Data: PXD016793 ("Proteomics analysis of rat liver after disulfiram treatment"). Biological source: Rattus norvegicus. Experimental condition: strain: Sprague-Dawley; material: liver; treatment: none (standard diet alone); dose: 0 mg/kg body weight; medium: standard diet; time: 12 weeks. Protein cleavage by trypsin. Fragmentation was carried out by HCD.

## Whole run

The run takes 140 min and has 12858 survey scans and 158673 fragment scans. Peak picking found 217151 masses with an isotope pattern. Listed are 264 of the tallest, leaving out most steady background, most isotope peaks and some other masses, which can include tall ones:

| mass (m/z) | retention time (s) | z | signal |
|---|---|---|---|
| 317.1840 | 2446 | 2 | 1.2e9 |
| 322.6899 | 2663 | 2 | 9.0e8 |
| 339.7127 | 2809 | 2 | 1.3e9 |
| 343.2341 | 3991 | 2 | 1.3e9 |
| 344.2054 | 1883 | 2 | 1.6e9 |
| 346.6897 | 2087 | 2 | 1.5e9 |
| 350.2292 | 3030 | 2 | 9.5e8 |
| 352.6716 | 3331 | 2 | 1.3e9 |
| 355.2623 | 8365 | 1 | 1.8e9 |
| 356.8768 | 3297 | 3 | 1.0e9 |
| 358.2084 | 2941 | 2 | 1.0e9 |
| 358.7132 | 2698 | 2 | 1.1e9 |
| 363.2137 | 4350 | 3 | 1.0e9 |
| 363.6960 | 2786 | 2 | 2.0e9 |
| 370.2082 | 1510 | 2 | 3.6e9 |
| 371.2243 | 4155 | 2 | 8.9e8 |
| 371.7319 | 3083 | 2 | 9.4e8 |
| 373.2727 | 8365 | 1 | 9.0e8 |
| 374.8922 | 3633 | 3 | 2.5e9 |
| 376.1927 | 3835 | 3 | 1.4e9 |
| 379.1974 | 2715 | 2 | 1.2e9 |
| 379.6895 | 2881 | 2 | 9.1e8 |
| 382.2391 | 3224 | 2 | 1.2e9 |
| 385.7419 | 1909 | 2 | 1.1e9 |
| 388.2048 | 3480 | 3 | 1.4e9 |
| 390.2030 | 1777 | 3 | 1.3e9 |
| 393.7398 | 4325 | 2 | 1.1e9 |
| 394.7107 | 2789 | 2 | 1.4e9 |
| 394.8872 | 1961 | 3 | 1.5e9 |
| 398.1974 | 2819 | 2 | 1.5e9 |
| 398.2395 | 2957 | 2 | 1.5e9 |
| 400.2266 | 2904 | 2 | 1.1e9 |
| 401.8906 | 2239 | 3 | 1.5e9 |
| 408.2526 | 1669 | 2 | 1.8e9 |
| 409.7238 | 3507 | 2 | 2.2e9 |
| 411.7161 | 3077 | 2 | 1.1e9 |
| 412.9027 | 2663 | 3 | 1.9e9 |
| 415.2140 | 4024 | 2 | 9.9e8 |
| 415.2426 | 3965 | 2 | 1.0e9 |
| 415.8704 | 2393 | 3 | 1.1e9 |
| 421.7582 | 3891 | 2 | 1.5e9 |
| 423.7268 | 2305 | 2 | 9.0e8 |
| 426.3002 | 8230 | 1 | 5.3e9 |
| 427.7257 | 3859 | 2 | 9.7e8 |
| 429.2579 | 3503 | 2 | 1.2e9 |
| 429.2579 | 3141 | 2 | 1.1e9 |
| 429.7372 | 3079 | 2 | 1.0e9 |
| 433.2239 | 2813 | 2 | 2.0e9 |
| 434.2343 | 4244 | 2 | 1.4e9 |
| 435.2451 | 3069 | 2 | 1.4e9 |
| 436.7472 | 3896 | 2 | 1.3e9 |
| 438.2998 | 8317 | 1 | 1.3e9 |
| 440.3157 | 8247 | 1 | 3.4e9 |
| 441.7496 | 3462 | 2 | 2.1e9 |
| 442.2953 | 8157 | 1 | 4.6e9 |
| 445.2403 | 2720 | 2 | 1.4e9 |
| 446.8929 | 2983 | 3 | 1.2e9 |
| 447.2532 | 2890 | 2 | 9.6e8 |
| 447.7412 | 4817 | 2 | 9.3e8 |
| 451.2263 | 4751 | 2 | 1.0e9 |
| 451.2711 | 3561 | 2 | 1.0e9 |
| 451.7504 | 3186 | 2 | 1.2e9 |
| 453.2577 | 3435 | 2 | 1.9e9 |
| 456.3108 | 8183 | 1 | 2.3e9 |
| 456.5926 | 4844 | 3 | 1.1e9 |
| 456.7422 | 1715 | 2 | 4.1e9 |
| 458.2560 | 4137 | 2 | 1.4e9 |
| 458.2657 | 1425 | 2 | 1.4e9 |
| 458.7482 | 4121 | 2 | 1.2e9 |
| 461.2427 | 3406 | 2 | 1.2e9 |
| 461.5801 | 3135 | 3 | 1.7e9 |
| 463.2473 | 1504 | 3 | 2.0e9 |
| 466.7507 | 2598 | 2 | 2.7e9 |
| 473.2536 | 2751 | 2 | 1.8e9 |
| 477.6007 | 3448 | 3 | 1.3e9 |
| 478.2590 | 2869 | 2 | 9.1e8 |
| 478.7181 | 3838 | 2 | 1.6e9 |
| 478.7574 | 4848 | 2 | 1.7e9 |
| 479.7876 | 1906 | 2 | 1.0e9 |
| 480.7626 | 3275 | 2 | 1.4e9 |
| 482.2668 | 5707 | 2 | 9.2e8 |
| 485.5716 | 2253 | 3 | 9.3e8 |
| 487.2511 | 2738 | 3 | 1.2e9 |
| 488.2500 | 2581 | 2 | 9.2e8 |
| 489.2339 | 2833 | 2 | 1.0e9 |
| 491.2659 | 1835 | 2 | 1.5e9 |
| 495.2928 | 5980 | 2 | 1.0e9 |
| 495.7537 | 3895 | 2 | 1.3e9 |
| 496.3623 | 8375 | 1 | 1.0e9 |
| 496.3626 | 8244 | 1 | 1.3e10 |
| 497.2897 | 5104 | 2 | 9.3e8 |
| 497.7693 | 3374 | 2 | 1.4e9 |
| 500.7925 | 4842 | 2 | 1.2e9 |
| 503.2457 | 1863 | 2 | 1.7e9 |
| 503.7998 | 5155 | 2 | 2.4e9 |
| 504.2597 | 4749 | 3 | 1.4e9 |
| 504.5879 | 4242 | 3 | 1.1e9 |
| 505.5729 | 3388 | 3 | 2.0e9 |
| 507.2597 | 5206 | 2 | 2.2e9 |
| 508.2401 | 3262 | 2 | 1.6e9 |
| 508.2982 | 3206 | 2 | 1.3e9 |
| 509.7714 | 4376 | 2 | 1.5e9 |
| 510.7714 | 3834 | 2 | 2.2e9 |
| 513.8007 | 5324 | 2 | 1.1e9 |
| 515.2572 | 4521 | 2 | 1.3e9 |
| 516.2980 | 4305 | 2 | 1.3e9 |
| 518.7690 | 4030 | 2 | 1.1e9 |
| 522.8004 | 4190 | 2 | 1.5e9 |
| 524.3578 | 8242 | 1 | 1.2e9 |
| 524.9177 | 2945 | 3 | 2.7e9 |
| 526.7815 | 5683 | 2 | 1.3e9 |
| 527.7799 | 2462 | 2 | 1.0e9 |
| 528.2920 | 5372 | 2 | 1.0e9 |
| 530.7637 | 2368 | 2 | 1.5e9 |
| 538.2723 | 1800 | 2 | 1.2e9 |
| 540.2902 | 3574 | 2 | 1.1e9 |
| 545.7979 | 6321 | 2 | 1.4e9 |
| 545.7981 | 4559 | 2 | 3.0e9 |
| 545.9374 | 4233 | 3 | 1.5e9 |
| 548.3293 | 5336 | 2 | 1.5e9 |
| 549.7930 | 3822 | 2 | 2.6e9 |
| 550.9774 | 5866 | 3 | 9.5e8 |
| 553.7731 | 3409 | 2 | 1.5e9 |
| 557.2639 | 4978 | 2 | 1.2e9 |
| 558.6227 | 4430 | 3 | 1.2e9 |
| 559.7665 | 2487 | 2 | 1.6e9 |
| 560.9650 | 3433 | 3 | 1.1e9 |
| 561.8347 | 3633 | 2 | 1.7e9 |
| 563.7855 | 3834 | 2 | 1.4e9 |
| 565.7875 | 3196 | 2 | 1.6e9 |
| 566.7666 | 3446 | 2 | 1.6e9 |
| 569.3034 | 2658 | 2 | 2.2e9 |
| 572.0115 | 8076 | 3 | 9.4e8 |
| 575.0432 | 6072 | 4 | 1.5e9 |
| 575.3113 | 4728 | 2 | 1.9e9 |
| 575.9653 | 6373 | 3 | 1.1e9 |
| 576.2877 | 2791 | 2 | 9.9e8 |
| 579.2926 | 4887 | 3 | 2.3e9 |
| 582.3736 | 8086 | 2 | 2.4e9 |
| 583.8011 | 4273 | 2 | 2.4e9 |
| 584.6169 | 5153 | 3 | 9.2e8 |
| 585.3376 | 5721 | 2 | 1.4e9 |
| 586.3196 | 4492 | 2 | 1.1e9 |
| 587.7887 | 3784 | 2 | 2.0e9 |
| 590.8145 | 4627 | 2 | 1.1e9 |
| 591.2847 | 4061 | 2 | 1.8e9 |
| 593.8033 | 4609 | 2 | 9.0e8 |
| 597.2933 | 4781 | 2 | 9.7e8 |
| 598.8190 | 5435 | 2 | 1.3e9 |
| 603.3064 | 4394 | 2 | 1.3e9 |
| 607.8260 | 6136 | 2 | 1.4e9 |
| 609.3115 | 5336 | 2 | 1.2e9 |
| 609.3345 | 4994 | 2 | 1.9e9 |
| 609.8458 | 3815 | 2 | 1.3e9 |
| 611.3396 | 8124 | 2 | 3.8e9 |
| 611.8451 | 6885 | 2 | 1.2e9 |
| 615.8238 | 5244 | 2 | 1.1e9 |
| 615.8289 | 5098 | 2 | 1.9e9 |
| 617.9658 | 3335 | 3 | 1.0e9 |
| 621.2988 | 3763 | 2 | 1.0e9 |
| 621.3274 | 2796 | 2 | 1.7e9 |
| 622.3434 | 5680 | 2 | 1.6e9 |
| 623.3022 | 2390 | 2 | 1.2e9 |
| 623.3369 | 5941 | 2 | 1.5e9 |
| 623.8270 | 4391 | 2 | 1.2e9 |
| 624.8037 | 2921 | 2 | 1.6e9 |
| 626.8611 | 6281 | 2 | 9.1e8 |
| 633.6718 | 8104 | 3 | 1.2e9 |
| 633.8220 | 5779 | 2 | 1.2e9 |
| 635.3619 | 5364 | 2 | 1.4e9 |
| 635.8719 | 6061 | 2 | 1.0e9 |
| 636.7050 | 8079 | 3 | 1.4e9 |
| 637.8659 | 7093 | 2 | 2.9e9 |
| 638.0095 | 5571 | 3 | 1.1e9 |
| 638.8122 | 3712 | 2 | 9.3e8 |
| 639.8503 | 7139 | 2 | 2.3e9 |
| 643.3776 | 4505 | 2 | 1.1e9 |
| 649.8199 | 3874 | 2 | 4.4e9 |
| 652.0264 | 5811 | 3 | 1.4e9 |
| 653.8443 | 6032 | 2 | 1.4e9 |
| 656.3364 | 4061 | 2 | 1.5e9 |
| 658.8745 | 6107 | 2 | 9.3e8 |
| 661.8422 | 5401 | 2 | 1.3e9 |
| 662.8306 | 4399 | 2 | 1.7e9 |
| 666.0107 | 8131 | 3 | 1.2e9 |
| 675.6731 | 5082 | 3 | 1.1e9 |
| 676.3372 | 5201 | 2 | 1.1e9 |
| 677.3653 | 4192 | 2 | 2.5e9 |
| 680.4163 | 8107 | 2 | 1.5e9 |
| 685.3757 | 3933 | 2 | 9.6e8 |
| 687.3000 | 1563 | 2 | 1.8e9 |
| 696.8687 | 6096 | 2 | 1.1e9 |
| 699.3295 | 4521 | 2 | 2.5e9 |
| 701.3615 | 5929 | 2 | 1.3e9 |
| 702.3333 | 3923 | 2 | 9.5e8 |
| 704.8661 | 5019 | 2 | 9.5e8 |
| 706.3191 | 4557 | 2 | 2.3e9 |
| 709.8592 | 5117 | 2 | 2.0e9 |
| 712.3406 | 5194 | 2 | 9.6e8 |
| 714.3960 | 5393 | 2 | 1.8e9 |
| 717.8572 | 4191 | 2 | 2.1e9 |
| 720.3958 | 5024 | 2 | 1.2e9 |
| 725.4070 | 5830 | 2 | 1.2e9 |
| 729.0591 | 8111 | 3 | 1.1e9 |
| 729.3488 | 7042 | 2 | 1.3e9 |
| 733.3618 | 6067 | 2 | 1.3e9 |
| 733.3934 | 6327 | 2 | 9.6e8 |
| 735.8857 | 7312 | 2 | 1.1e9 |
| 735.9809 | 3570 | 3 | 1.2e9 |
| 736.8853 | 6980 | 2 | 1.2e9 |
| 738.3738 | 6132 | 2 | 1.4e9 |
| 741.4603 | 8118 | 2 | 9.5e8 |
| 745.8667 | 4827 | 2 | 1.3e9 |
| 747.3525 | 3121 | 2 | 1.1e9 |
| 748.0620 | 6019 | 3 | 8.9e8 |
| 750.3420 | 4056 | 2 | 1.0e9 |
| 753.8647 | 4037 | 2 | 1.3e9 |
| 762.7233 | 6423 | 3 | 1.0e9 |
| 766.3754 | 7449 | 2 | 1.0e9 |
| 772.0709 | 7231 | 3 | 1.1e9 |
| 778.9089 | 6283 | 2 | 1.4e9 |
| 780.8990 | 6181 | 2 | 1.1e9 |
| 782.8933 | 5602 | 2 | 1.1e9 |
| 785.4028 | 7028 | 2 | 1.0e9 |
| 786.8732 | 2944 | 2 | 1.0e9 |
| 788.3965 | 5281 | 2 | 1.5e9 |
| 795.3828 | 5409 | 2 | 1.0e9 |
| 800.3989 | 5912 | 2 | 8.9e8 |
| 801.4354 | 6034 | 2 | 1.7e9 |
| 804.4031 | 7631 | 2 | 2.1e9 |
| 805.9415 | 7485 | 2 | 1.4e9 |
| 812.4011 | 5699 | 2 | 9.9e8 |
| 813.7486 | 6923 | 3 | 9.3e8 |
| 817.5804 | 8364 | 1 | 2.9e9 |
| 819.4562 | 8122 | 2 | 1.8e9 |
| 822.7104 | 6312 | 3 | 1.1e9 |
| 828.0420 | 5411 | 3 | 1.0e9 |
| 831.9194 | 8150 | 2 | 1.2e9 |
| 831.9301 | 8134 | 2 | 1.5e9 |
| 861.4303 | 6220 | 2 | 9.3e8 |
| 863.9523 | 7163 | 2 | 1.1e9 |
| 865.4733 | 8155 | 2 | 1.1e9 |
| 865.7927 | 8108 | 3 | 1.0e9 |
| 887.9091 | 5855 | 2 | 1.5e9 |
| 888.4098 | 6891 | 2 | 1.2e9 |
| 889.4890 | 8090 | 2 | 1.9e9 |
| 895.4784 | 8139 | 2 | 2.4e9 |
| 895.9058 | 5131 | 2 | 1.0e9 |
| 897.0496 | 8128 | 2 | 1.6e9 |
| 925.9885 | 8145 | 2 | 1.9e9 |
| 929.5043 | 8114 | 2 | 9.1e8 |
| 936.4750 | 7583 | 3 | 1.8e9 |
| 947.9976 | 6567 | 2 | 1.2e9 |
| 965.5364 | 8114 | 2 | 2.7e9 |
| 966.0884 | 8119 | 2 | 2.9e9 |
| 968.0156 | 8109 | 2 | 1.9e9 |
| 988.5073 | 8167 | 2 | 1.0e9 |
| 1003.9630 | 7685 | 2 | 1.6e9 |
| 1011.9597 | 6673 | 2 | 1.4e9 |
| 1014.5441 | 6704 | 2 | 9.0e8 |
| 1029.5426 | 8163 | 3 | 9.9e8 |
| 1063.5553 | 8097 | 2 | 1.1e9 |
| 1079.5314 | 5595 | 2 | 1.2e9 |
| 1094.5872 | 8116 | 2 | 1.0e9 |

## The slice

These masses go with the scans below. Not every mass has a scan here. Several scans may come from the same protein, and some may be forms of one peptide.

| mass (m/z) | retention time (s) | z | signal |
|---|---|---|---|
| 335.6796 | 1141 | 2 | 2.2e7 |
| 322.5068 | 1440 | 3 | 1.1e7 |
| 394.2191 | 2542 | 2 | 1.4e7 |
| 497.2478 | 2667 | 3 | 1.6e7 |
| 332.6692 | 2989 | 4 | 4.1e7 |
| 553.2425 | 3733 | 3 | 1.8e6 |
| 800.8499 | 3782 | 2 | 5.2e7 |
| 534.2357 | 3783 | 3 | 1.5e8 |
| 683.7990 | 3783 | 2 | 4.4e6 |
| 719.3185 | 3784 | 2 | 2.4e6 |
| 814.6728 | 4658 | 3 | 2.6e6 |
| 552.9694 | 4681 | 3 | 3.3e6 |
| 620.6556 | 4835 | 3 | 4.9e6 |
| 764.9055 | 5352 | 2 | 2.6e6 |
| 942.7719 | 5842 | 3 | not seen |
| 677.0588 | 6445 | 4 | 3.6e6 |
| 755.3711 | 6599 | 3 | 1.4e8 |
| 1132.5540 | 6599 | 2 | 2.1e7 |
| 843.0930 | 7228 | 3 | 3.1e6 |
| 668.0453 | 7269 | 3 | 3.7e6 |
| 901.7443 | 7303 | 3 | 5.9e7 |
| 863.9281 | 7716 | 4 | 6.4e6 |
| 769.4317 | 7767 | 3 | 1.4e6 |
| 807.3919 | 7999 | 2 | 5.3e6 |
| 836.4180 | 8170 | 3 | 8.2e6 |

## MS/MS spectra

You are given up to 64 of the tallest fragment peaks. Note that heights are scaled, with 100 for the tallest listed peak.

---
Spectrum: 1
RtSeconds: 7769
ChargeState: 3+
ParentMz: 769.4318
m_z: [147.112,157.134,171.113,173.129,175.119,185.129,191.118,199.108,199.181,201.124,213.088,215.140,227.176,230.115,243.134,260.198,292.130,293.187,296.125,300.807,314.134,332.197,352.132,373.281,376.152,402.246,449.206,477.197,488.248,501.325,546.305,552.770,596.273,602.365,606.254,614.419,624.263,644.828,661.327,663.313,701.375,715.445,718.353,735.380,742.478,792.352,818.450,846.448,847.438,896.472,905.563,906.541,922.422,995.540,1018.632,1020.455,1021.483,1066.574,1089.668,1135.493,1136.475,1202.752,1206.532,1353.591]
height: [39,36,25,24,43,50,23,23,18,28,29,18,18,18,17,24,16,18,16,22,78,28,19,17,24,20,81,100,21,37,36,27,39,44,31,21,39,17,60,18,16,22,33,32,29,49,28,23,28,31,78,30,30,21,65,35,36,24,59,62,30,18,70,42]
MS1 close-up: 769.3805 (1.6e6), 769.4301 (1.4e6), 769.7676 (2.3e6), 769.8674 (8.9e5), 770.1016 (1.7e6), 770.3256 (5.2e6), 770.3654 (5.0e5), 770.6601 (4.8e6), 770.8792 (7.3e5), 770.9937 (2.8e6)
Annotated peaks:
147.112 y1
260.198 y2
373.281 y3
614.419 y5
742.478 y6
1018.632 y8
1089.668 y9
1202.752 y10
546.305 b4
661.327 b5
718.353 b6
846.448 b7
488.248 b8^2
552.770 b9^2
644.828 b11^2
701.375 b12^2
818.450 a7
Leading candidate: FRLEN[Deamidated]GKEELALYQIQLLK
Match confidence: high
Not ruled out: none

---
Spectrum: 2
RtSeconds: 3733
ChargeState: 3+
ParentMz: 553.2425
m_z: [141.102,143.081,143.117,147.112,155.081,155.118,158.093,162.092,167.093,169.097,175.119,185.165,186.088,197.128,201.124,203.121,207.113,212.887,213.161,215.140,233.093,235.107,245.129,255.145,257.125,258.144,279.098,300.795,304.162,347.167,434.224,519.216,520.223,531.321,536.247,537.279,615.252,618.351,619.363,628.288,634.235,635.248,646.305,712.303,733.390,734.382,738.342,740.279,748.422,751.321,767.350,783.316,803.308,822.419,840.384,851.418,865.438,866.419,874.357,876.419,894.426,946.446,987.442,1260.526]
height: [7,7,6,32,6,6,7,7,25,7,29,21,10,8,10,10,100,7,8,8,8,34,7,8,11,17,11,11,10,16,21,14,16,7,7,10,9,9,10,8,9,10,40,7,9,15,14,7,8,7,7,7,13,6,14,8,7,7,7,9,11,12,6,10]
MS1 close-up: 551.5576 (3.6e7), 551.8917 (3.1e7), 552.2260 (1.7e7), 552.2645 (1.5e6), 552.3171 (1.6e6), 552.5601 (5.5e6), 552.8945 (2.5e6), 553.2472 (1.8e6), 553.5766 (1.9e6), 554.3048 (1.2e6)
Annotated peaks:
147.112 y1
167.093 y3^2
434.224 y4
646.305 y6
840.384 y7
987.442 y8
1260.526 y11
712.303 y12^2
235.107 b2
258.144 y2-H2O
628.288 y6-H2O
207.113 a2
Leading candidate: YAYDSAFH[Carbamidomethyl]PDTGEK
Match confidence: medium
Not ruled out: none

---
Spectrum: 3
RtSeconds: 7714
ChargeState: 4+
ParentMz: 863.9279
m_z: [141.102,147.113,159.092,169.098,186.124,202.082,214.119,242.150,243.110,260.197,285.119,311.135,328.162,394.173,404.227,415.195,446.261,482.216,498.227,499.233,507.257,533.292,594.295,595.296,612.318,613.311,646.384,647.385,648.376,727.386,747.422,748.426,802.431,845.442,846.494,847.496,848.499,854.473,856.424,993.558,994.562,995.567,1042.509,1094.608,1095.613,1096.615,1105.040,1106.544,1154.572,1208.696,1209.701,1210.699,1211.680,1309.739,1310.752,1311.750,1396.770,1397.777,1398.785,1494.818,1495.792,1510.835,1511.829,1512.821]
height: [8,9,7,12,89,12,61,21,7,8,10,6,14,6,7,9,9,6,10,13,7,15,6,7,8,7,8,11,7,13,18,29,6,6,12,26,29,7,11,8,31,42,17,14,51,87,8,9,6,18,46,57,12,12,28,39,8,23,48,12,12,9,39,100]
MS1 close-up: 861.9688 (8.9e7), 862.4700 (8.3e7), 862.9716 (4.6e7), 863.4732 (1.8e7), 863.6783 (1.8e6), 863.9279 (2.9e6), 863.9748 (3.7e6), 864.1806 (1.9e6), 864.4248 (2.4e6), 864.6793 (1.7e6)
Annotated peaks:
404.227 y3
214.119 y5^3
727.386 y6
856.424 y7
1042.509 y8
1105.040 y18^2
1154.572 y19^2
242.150 b2
159.092 imm(W)
Leading candidate: LQNQM[Oxidation]SGQQLVEQSHVVLC[Carbamidomethyl]TLWESHVTQR as its M+1 isotope
Match confidence: fairly high
Not ruled out: none

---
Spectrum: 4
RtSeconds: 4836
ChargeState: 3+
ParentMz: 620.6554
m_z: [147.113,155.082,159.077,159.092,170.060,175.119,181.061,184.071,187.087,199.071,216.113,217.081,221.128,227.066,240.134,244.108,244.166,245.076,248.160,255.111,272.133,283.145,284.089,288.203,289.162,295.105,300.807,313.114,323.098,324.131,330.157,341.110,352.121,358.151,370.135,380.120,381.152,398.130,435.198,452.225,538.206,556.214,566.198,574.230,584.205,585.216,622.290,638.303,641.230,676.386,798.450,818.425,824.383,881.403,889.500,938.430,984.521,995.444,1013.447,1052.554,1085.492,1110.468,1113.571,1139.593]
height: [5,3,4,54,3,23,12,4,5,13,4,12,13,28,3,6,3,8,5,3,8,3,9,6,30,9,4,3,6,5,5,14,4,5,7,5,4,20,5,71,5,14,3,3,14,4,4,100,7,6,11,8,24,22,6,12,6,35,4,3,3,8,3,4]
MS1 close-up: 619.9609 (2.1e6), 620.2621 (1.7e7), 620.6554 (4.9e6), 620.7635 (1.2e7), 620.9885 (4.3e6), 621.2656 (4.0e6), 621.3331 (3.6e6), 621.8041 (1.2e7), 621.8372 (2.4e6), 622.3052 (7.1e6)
Annotated peaks:
147.113 y1
248.160 y2
676.386 y6
889.500 y9
1052.554 y10
1139.593 y11
622.290 b5
1085.492 b10
Leading candidate: LQDQHVSYGGVTDVITK
Match confidence: fairly high
Not ruled out: none
Likely also present: EDGGGWWYNR [z=2] - y1 175.119, b2 245.076, y2 289.162, y3 452.225, y4 638.303, y5 824.383, y6 881.403, y7 938.430, y8 995.444, y9 1110.468

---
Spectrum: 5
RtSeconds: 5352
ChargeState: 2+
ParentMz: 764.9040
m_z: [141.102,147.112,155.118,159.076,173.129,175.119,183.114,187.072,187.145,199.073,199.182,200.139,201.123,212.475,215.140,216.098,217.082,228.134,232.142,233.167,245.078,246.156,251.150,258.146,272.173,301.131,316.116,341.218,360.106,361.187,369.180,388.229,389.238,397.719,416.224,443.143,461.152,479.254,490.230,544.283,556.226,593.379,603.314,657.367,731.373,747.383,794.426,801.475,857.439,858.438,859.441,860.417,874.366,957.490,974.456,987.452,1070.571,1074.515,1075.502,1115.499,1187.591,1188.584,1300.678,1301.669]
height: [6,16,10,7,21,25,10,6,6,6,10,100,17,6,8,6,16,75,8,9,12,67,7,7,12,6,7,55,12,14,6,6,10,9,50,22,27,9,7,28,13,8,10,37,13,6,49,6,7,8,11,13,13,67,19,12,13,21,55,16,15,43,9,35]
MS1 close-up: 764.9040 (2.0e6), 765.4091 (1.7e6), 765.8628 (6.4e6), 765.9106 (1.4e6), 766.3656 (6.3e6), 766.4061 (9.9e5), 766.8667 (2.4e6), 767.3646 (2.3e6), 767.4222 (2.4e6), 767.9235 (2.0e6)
Annotated peaks:
175.119 y1
246.156 y2
361.187 y3
490.230 y4
603.314 y5
731.373 y6
860.417 y7
974.456 y8
1075.502 y9
1188.584 y10
1301.669 y11
228.134 b2
341.218 b3
200.139 a2
159.076 int N[Deamidated]A-CO
187.072 int N[Deamidated]A
187.145 int LT-CO
215.140 int LT
216.098 int TN
217.082 int EN[Deamidated]-CO
245.078 int EN[Deamidated]
316.116 int EN[Deamidated]A
Leading candidate: NILLTNEQLEN[Deamidated]AR
Match confidence: high
Not ruled out: none

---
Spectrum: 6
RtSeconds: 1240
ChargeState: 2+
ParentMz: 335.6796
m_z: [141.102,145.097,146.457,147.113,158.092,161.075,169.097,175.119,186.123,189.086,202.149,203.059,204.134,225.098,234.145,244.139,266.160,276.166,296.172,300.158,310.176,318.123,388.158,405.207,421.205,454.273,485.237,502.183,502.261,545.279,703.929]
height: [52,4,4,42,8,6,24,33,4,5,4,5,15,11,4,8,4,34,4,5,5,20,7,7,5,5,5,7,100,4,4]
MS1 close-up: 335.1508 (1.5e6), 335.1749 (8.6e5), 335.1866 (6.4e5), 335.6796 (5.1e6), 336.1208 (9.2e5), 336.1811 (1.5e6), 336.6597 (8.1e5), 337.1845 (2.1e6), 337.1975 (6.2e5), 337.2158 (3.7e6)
Annotated peaks: no assignments
Leading candidate: unidentified

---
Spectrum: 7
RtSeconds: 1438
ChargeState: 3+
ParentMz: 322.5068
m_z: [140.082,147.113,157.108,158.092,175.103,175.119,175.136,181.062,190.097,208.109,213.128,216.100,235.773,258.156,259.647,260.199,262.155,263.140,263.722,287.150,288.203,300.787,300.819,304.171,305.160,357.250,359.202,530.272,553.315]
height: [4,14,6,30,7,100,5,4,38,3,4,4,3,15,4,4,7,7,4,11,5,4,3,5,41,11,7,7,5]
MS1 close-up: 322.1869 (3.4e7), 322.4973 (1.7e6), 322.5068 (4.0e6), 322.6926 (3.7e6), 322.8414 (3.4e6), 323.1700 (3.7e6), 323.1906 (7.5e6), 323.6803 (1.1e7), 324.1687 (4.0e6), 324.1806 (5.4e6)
Annotated peaks: no assignments
Leading candidate: unknown

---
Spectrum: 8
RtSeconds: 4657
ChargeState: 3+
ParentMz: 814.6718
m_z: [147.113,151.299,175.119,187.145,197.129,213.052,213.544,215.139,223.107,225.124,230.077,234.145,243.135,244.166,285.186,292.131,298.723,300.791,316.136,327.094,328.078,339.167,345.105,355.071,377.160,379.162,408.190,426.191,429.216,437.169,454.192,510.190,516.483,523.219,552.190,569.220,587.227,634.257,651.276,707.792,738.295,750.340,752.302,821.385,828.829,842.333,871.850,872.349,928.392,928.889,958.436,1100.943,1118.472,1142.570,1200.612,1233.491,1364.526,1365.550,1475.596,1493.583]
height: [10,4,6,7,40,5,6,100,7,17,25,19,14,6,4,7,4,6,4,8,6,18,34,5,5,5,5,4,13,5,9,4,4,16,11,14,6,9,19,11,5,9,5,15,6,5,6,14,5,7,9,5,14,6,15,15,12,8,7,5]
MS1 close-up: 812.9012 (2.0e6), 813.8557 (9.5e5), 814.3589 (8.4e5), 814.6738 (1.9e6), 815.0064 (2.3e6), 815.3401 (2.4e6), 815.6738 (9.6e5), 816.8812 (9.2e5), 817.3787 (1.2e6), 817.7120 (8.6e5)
Annotated peaks:
147.113 y1
234.145 y2
523.219 y4
651.276 y5
750.340 y6
821.385 y7
958.436 y8
1118.472 y9
1233.491 y10
1364.526 y11
871.850 y14^2
928.392 y15^2
243.135 b2
587.227 b5
634.257 y5-NH3
1475.596 y12-NH3
738.295 y12-NH3^2
225.124 b2-H2O
339.167 b3-H2O
454.192 b4-H2O
569.220 b5-H2O
215.139 a2
230.077 int ND
292.131 int YQ
345.105 int NDD
379.162 int SYQ
928.889 y15^2 iso1
Leading candidate: EINDDLSYQMDC[Carbamidomethyl]HAVQC[Carbamidomethyl]ESK
Match confidence: high
Not ruled out: none

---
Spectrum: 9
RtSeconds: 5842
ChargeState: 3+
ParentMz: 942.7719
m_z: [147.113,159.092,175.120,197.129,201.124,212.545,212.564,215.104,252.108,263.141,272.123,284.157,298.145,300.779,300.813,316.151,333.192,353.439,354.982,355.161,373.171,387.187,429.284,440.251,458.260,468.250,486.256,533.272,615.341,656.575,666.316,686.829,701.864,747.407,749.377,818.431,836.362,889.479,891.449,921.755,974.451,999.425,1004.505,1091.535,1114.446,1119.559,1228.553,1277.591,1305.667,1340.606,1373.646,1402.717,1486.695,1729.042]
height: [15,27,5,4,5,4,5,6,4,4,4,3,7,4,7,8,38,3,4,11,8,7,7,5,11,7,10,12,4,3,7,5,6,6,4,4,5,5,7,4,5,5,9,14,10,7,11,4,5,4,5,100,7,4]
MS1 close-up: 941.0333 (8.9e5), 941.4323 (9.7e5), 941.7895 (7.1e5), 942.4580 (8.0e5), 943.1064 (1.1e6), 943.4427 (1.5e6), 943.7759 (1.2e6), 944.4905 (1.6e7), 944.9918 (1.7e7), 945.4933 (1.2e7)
Annotated peaks:
147.113 y1
333.192 y2
533.272 y4
747.407 y6
889.479 y8
1004.505 y9
1091.535 y10
686.829 y13^2
1486.695 y14
215.104 b2
316.151 b3
666.316 b6
999.425 b9
1114.446 b10
1340.606 b12
159.092 imm(W)
Leading candidate: VDTVNHM[Oxidation]ADDLINSGHSDAATIAEWK
Match confidence: high
Not ruled out: none

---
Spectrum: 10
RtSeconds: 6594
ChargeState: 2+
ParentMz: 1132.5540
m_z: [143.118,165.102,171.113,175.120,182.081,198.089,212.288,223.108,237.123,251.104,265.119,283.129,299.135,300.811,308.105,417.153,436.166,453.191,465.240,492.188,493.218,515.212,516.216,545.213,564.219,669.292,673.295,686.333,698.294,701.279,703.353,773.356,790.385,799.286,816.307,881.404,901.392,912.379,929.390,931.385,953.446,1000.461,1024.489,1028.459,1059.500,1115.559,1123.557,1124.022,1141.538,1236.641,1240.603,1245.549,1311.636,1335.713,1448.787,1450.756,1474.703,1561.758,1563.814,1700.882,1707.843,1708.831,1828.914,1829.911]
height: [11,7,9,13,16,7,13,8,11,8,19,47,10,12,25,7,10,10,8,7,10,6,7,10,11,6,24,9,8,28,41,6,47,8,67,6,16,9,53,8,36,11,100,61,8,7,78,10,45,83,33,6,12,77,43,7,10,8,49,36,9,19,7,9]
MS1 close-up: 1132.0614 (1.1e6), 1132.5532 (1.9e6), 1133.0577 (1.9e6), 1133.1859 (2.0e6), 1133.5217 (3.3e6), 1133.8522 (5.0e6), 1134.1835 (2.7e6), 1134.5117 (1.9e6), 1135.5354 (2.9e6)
Annotated peaks:
175.120 y1
493.218 y4
703.353 y6
790.385 y7
953.446 y8
1024.489 y9
1123.557 y10
1236.641 y11
1335.713 y12
1448.787 y13
1563.814 y14
1700.882 y15
308.105 b2
436.166 b3
564.219 b4
701.279 b5
816.307 b6
929.390 b7
1028.459 b8
1141.538 b9
1240.603 b10
1311.636 b11
1474.703 b12
1561.758 b13
1828.914 b16
686.333 y6-NH3
773.356 y7-NH3
799.286 b6-NH3
912.379 b7-NH3
901.392 a7
1000.461 a8
1124.022 precursor-NH3^2
143.118 int VA-CO
171.113 int VA
417.153 int C[Carbamidomethyl]QQ
1829.911 b16 iso1
Leading candidate: FC[Carbamidomethyl]QQHDIVIVAYSPLGTC[Carbamidomethyl]R
Match confidence: high
Not ruled out: none

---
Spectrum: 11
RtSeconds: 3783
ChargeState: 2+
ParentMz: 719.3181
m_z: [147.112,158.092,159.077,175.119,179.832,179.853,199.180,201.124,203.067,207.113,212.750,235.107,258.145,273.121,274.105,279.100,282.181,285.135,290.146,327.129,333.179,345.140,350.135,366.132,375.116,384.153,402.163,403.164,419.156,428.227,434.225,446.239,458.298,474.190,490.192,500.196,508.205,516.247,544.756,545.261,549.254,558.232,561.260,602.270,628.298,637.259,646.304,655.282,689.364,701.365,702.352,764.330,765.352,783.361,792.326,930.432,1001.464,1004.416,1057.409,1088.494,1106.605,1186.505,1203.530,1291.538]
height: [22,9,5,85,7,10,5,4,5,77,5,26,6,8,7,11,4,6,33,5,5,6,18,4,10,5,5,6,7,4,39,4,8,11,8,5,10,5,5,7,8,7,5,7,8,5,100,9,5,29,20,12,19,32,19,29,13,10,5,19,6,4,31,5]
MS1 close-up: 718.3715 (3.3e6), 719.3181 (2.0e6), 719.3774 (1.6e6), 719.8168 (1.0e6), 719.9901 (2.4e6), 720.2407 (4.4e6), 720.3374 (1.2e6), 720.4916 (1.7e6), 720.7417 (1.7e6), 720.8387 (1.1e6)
Annotated peaks:
147.112 y1
333.179 y3
434.225 y4
549.254 y5
646.304 y6
783.361 y7
930.432 y8
1001.464 y9
1088.494 y10
544.756 y10^2
1203.530 y11
602.270 y11^2
235.107 b2
350.135 b3
508.205 b5
655.282 b6
792.326 b7
1004.416 b9
1291.538 b12
258.145 y2-H2O
628.298 y6-H2O
765.352 y7-H2O
1186.505 y11-NH3
419.156 b4-H2O
490.192 b5-H2O
637.259 b6-H2O
207.113 a2
159.077 int SA
203.067 int DS
274.105 int DSA
279.100 int YD
285.135 int FH
366.132 int YDS
500.196 int PDTGE
545.261 y10^2 iso1
Leading candidate: AYDSAFHPDTGEK
Match confidence: high
Not ruled out: none

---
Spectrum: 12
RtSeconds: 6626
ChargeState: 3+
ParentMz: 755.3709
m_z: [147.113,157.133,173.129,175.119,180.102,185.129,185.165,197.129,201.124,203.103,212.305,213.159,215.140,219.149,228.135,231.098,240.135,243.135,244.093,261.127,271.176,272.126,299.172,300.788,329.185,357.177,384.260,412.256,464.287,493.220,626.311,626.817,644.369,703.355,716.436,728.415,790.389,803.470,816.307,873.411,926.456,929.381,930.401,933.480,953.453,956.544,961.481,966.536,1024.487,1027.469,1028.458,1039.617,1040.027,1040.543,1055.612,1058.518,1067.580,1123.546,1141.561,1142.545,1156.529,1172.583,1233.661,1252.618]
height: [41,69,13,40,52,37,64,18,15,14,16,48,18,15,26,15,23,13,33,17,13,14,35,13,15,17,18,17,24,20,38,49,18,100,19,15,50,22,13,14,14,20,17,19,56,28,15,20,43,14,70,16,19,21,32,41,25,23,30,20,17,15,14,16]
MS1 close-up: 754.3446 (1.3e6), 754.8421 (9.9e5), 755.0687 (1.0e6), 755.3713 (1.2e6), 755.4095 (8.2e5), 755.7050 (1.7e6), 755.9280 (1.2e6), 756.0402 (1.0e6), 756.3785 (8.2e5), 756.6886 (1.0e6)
The same neutral mass as scan 10, in a different charge state. Shared peaks include that scan's b9, y1, y4, y6, y7, y8, y9 and y10.
Annotated peaks:
175.119 y1
493.220 y4
703.355 y6
790.389 y7
953.453 y8
1024.487 y9
1123.546 y10
816.307 b6
929.381 b7
1028.458 b8
1141.561 b9
Leading candidate: FC[Carbamidomethyl]QQHDIVIVAYSPLGTC[Carbamidomethyl]R
Match confidence: high
Not ruled out: none

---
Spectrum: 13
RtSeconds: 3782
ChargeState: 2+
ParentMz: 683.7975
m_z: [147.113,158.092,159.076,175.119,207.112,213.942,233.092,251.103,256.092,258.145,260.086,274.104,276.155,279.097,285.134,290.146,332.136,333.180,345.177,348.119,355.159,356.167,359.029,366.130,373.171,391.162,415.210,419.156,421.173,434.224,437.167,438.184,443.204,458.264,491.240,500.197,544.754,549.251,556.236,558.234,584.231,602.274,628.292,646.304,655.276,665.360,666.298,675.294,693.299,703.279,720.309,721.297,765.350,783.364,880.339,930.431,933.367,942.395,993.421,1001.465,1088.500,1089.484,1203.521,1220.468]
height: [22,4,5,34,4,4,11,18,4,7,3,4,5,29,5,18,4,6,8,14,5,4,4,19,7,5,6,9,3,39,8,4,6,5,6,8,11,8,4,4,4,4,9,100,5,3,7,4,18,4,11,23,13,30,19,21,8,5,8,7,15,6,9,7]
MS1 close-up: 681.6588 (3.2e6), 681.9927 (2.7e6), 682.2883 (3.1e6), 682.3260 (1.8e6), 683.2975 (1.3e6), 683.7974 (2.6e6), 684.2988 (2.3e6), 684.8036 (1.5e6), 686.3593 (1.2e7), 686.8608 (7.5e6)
Against scan 11, this peptide measures about 71.04 Da lighter. The two peak together, so the shorter may have broken off the longer in the ion source. Recurring here: scan 11's y6, y7, y8, y9, y10, y10^2, y11 and y11^2. Moved by the same mass: that scan's b3 to 279.097 (b2 here), b5 to 437.167 (b4 here), b6 to 584.231 (b5 here), b7 to 721.297 (b6 here), b9 to 933.367 (b8 here).
Annotated peaks:
147.113 y1
276.155 y2
333.180 y3
434.224 y4
549.251 y5
646.304 y6
783.364 y7
930.431 y8
1001.465 y9
1088.500 y10
544.754 y10^2
1203.521 y11
602.274 y11^2
279.097 b2
366.130 b3
437.167 b4
584.231 b5
721.297 b6
933.367 b8
258.145 y2-H2O
628.292 y6-H2O
765.350 y7-H2O
348.119 b3-H2O
419.156 b4-H2O
703.279 b6-H2O
251.103 a2
556.236 a5
693.299 a6
675.294 precursor-NH3^2
159.076 int SA
256.092 int DSA-H2O
274.104 int DSA
285.134 int FH
421.173 int DSAF
443.204 int SAFH
500.197 int PDTGE
Leading candidate: YDSAFHPDTGEK
Match confidence: high
Not ruled out: none

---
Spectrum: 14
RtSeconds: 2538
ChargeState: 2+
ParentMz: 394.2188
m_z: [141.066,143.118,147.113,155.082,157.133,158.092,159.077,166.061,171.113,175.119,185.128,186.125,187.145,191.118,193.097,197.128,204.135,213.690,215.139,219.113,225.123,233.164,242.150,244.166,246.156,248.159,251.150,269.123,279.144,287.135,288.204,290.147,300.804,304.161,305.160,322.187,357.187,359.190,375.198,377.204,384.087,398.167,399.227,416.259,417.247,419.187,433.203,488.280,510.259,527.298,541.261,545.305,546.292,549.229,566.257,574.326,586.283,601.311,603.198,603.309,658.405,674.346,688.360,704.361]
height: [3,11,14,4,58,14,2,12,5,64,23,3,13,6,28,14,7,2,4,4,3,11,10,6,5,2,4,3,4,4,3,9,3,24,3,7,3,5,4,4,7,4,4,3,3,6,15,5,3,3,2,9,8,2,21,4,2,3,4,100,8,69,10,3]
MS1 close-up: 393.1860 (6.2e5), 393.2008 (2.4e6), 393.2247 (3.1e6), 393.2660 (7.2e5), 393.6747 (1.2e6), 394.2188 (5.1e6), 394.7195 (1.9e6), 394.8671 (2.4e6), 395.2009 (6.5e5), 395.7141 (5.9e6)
Annotated peaks:
175.119 y1
304.161 y2
433.203 y3
546.292 y4
603.309 y5
674.346 y6
185.128 b2
242.150 b3
158.092 y1-NH3
287.135 y2-NH3
586.283 y5-NH3
157.133 a2
143.118 int GI-CO
171.113 int GI
Leading candidate: LAGIEER
Match confidence: fairly high
Not ruled out: none

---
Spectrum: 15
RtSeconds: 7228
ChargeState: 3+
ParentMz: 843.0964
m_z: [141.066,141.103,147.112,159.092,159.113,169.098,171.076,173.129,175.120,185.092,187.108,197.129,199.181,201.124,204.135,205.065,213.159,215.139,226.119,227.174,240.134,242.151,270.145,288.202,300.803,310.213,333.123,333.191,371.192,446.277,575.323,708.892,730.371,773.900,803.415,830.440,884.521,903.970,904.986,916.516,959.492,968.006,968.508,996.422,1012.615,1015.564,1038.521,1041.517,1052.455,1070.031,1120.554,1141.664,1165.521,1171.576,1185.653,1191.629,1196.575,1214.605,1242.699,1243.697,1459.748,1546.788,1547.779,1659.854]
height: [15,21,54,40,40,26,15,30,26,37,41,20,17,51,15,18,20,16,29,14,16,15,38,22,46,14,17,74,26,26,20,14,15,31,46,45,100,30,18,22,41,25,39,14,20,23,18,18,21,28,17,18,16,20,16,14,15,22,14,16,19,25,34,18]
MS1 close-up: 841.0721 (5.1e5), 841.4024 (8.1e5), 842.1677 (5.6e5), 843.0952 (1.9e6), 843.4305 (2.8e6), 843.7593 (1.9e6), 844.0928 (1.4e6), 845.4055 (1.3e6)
Annotated peaks:
147.112 y1
333.191 y2
446.277 y3
575.323 y4
884.521 y7
1012.615 y8
1141.664 y9
1242.699 y10
1459.748 y12
730.371 y12^2
1546.788 y13
773.900 y13^2
1659.854 y14
830.440 y14^2
903.970 y15^2
968.006 y16^2
1070.031 y18^2
1120.554 y19^2
1214.605 y21^2
187.108 b2
1041.517 b19^2
959.492 y16-NH3^2
169.098 b2-H2O
270.145 b3-H2O
371.192 b4-H2O
159.113 a2
173.129 int LS-CO
197.129 int PV
201.124 int LS
205.065 int GM[Oxidation]
213.159 int VI
310.213 int PVI
333.123 int GM[Oxidation]Q
159.092 imm(W)
968.508 y16^2 iso1
1243.697 y10 iso1
1547.779 y13 iso1
Leading candidate: VSTTGM[Oxidation]QFLSGC[Carbamidomethyl]TEKPVIELWK
Match confidence: fairly high
Not ruled out: none

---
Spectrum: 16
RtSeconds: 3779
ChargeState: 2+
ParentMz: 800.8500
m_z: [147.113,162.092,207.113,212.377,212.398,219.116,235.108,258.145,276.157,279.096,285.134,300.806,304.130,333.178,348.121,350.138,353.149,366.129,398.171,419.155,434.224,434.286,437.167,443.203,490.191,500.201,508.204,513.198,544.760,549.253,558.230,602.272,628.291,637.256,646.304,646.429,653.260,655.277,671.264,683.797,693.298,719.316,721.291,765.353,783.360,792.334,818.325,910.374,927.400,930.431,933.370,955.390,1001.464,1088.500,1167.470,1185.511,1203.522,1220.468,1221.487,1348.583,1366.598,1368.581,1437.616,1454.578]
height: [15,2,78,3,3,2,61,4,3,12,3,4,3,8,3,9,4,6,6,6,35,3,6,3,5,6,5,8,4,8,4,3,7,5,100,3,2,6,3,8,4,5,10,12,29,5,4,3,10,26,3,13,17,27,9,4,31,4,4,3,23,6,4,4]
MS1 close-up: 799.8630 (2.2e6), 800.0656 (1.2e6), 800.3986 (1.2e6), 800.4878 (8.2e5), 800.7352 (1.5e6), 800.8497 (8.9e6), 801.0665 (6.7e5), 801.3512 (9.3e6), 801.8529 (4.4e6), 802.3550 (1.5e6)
Compared with scan 11, this peptide measures about 163.06 Da heavier. The two peak together, so the shorter may have broken off the longer in the ion source. The peaks in common include scan 11's y6, y7, y8, y9, y10, y10^2, y11 and y11^2. Moved by the same mass: scan 11's b2 to 398.171 (b3 here), b3 to 513.198 (b4 here), b5 to 671.264 (b6 here), b7 to 955.390 (b8 here), b9 to 1167.470 (b10 here).
Annotated peaks:
147.113 y1
276.157 y2
333.178 y3
434.224 y4
549.253 y5
646.304 y6
783.360 y7
930.431 y8
1001.464 y9
1088.500 y10
544.760 y10^2
1203.522 y11
602.272 y11^2
1366.598 y12
683.797 y12^2
1437.616 y13
719.316 y13^2
235.108 b2
398.171 b3
513.198 b4
671.264 b6
818.325 b7
955.390 b8
1167.470 b10
1454.578 b13
258.145 y2-H2O
628.291 y6-H2O
765.353 y7-H2O
1185.511 y11-H2O
1348.583 y12-H2O
653.260 b6-H2O
207.113 a2
927.400 a8
792.334 precursor-NH3^2
279.096 int YD
285.134 int FH
348.121 int YDS-H2O
366.129 int YDS
437.167 int AYDS
443.203 int SAFH
500.201 int PDTGE
Leading candidate: YAYDSAFHPDTGEK
Match confidence: high
Not ruled out: none

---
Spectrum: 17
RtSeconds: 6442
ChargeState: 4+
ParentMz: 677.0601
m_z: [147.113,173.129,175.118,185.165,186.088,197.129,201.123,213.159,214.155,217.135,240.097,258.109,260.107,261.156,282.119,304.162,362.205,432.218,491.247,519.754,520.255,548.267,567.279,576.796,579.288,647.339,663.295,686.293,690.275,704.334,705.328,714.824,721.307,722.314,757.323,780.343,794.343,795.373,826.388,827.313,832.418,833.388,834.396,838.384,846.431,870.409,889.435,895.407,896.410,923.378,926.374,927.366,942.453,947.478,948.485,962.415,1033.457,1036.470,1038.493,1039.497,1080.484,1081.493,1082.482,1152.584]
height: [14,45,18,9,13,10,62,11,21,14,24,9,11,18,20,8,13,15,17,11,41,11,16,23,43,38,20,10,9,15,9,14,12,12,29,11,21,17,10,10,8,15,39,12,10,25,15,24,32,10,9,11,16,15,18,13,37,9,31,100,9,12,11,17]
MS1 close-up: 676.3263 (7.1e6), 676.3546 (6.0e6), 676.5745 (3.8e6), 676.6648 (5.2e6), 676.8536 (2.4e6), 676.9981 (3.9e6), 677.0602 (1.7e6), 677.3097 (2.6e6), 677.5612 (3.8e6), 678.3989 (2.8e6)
Annotated peaks:
147.113 y1
567.279 y5
704.334 y6
833.388 y7
962.415 y8
1033.457 y9
282.119 b3
686.293 b6
757.323 b7
870.409 b8
714.824 b13^2
780.343 b14^2
491.247 b9-NH3^2
Leading candidate: SGHFEQAIKEGEDMIAEEHFGSEK
Match confidence: high
Not ruled out: none

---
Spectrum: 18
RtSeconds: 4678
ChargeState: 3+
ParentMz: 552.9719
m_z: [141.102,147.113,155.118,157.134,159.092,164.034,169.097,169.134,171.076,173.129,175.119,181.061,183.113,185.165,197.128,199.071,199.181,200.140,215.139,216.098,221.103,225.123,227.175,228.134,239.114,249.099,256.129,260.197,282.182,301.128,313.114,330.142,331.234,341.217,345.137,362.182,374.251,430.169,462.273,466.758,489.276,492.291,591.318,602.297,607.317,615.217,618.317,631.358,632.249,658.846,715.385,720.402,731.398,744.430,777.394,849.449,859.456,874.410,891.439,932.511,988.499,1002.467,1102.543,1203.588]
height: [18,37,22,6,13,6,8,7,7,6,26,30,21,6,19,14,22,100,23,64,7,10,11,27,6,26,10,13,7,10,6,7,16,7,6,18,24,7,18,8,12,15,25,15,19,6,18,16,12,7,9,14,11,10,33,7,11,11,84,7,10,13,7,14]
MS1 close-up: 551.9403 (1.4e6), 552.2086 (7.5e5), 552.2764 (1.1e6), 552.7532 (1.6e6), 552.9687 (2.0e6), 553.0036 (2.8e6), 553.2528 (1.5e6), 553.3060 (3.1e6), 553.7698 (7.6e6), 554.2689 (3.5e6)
Compared with scan 5, the neutral mass is about 128.10 Da heavier. The peaks in common include that scan's b2 and b3. Moved by the same mass: scan 5's y2 to 374.251 (y3 here), y3 to 489.276 (y4 here), y4 to 618.317 (y5 here), y5 to 731.398 (y6 here), y6 to 859.456 (y7 here).
Annotated peaks:
147.113 y1
374.251 y3
489.276 y4
618.317 y5
731.398 y6
859.456 y7
988.499 y8
1102.543 y9
1203.588 y10
602.297 y10^2
658.846 y11^2
715.385 y12^2
228.134 b2
341.217 b3
200.140 a2
345.137 int TNE
Leading candidate: NILLTNEQLEN[Deamidated]ARK
Match confidence: high
Not ruled out: none

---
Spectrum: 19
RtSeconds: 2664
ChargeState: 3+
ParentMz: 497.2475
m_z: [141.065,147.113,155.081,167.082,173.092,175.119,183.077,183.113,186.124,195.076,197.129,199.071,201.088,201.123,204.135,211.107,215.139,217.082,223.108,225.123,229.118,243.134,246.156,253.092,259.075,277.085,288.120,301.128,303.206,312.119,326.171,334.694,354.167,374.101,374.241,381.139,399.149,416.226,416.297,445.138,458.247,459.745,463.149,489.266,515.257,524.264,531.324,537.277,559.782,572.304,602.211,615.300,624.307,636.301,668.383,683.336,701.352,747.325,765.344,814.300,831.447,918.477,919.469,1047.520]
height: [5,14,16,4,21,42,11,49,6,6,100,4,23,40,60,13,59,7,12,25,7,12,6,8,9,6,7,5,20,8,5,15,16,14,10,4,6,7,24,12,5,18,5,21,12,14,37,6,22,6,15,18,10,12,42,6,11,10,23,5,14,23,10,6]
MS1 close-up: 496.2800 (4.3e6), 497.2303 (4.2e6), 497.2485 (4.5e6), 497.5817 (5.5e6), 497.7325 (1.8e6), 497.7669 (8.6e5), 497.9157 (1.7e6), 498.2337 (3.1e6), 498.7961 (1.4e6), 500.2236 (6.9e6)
Annotated peaks:
175.119 y1
416.297 y3
531.324 y4
668.383 y5
334.694 y5^2
831.447 y6
416.226 y6^2
918.477 y7
459.745 y7^2
1047.520 y8
524.264 y8^2
559.782 y9^2
624.307 y10^2
243.134 b2
515.257 y8-H2O^2
615.300 y10-H2O^2
225.123 b2-H2O
354.167 b3-H2O
215.139 a2
288.120 int AES
Leading candidate: ELEAESYHDIKR
Match confidence: high
Not ruled out: none
Likely also present: EVEM[Oxidation]DAVGK [z=2] - y1 147.113, y2 204.135, b2 229.118, y4 374.241, y5 489.266, y6 636.301, y7 765.344

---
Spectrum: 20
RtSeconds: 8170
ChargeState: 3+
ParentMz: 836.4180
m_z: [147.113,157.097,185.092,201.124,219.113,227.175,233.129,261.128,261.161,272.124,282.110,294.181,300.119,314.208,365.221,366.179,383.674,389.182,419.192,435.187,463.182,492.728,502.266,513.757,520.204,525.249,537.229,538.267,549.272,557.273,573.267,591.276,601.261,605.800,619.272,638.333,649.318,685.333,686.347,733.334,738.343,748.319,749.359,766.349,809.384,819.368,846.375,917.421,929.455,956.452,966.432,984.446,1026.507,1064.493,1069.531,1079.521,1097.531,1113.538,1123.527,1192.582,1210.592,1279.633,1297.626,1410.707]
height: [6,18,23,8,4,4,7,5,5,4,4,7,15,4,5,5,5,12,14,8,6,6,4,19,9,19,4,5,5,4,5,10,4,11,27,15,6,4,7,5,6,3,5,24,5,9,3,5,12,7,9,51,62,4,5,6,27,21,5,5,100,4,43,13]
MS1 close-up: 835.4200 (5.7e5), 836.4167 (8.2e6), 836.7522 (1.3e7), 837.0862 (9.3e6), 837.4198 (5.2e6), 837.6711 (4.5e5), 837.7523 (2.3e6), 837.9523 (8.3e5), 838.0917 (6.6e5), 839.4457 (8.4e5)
Annotated peaks: no assignments
Leading candidate: no peptide assigned

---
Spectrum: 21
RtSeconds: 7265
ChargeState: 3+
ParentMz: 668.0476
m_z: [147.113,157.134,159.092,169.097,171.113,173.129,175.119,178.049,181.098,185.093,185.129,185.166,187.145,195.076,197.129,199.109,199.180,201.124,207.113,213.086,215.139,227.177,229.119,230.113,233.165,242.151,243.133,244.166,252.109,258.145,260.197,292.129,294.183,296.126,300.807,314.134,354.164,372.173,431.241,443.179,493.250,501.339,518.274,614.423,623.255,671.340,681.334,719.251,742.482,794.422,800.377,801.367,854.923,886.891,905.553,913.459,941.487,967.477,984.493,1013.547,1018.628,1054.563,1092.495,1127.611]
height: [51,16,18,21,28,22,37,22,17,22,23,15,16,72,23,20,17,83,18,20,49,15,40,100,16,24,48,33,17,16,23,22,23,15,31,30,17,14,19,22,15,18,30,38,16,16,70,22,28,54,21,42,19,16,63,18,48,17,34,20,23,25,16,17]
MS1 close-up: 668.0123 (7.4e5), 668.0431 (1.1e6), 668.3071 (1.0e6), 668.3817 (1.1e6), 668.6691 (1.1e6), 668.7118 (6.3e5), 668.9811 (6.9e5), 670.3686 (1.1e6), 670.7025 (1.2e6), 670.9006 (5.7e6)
Relative to scan 1, the neutral mass is about 304.15 Da lighter. Shared peaks include scan 1's y1, y2, y5, y6 and y8.
Annotated peaks:
147.113 y1
260.197 y2
187.145 y3^2
501.339 y4
614.423 y5
742.482 y6
905.553 y7
1018.628 y8
243.133 b2
671.340 b6
800.377 b7
913.459 b8
984.493 b9
967.477 b9-NH3
215.139 a2
354.164 int EEL-H2O
372.173 int EEL
Leading candidate: LENGKEELALYQIQLLK
Match confidence: high
Not ruled out: none

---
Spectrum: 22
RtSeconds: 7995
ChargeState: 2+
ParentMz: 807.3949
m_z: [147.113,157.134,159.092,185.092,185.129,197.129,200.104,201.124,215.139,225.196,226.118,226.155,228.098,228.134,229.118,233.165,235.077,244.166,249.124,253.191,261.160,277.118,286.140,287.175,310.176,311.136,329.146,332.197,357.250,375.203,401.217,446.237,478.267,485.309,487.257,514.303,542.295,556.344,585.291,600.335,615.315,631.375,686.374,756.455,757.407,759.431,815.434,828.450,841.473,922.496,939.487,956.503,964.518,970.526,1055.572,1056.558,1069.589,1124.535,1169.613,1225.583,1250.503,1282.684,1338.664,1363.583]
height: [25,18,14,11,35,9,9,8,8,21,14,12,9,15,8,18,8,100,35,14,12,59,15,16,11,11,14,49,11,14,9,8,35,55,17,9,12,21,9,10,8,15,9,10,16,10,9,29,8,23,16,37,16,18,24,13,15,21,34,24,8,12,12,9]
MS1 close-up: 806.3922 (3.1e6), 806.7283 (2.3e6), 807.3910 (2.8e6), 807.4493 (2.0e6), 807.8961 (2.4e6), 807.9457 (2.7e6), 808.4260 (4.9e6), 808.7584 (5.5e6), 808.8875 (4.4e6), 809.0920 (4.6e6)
Annotated peaks: no assignments
Leading candidate: no reliable match
A peptide near this m/z would explain some peaks: LAFLNVQAAEEALPK [z=2] - y1 147.113, b2 185.129, y2 244.166, b3 332.197, y3 357.250, y6 686.374, y7 757.407, y8 828.450, y9 956.503, y10 1055.572, y11 1169.613

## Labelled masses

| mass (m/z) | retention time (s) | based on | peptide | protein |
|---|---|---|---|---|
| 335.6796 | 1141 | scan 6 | unlabelled | - |
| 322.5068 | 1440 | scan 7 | unlabelled | - |
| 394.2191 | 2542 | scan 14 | LAGIEER | Sptbn1 |
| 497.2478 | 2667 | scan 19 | ELEAESYHDIKR | Sptbn1 |
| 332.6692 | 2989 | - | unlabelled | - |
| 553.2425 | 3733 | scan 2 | YAYDSAFH[Carbamidomethyl]PDTGEK (uncertain) | Sfxn1, if the peptide is right |
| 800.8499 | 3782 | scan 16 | YAYDSAFHPDTGEK | Sfxn1 |
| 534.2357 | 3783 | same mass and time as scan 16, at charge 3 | YAYDSAFHPDTGEK | Sfxn1 |
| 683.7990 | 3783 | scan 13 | YDSAFHPDTGEK | Sfxn1 (or a close relative) |
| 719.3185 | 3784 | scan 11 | AYDSAFHPDTGEK | Sfxn1 |
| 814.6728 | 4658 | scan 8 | EINDDLSYQMDC[Carbamidomethyl]HAVQC[Carbamidomethyl]ESK | Pid1 |
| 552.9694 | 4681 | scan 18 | NILLTNEQLEN[Deamidated]ARK | Sfxn1 |
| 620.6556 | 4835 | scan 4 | LQDQHVSYGGVTDVITK | Slc25a32 |
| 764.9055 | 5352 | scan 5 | NILLTNEQLEN[Deamidated]AR | Sfxn1 |
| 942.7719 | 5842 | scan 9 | VDTVNHM[Oxidation]ADDLINSGHSDAATIAEWK | Sptbn1 |
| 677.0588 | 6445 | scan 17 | SGHFEQAIKEGEDMIAEEHFGSEK | Sptbn1 |
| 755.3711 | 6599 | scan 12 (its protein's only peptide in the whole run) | FC[Carbamidomethyl]QQHDIVIVAYSPLGTC[Carbamidomethyl]R | Akr1d1 (rests on one peptide) |
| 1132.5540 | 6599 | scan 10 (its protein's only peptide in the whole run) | FC[Carbamidomethyl]QQHDIVIVAYSPLGTC[Carbamidomethyl]R | Akr1d1 (rests on one peptide) |
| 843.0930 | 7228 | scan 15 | VSTTGM[Oxidation]QFLSGC[Carbamidomethyl]TEKPVIELWK | Pid1 |
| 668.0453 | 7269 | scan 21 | LENGKEELALYQIQLLK | Coasy |
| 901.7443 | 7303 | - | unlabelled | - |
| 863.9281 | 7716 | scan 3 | LQNQM[Oxidation]SGQQLVEQSHVVLC[Carbamidomethyl]TLWESHVTQR as its M+1 isotope | Coasy |
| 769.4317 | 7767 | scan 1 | FRLEN[Deamidated]GKEELALYQIQLLK | Coasy |
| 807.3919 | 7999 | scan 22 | unlabelled | - |
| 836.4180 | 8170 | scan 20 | unlabelled | - |

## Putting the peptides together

- Scans 1, 3 and 21: 3 peptides of Bifunctional coenzyme A synthase (Coasy, Q5XIA5). These scans cover residues 300-318 and 514-542 of its 563 residues.
- Scans 5, 11, 13, 16 and 18: 5 peptides of Sideroflexin-1 (Sfxn1, Q63965). These scans cover residues 36-49 and 73-86 of its 322 residues. 1 of the peptides could also come from a close relative. Scan 2 may belong here too.
- Scans 8 and 15: 2 peptides of PTB-containing, cubilin and LRP1-interacting protein (Pid1, Q7TPA0). These scans cover residues 94-115 and 181-200 of its 245 residues.
- Scans 9, 14, 17 and 19: 4 peptides of Spectrin beta chain (Sptbn1, A6JQC5). These scans cover residues 487-498, 691-714, 824-830 and 1755-1780 of its 2363 residues.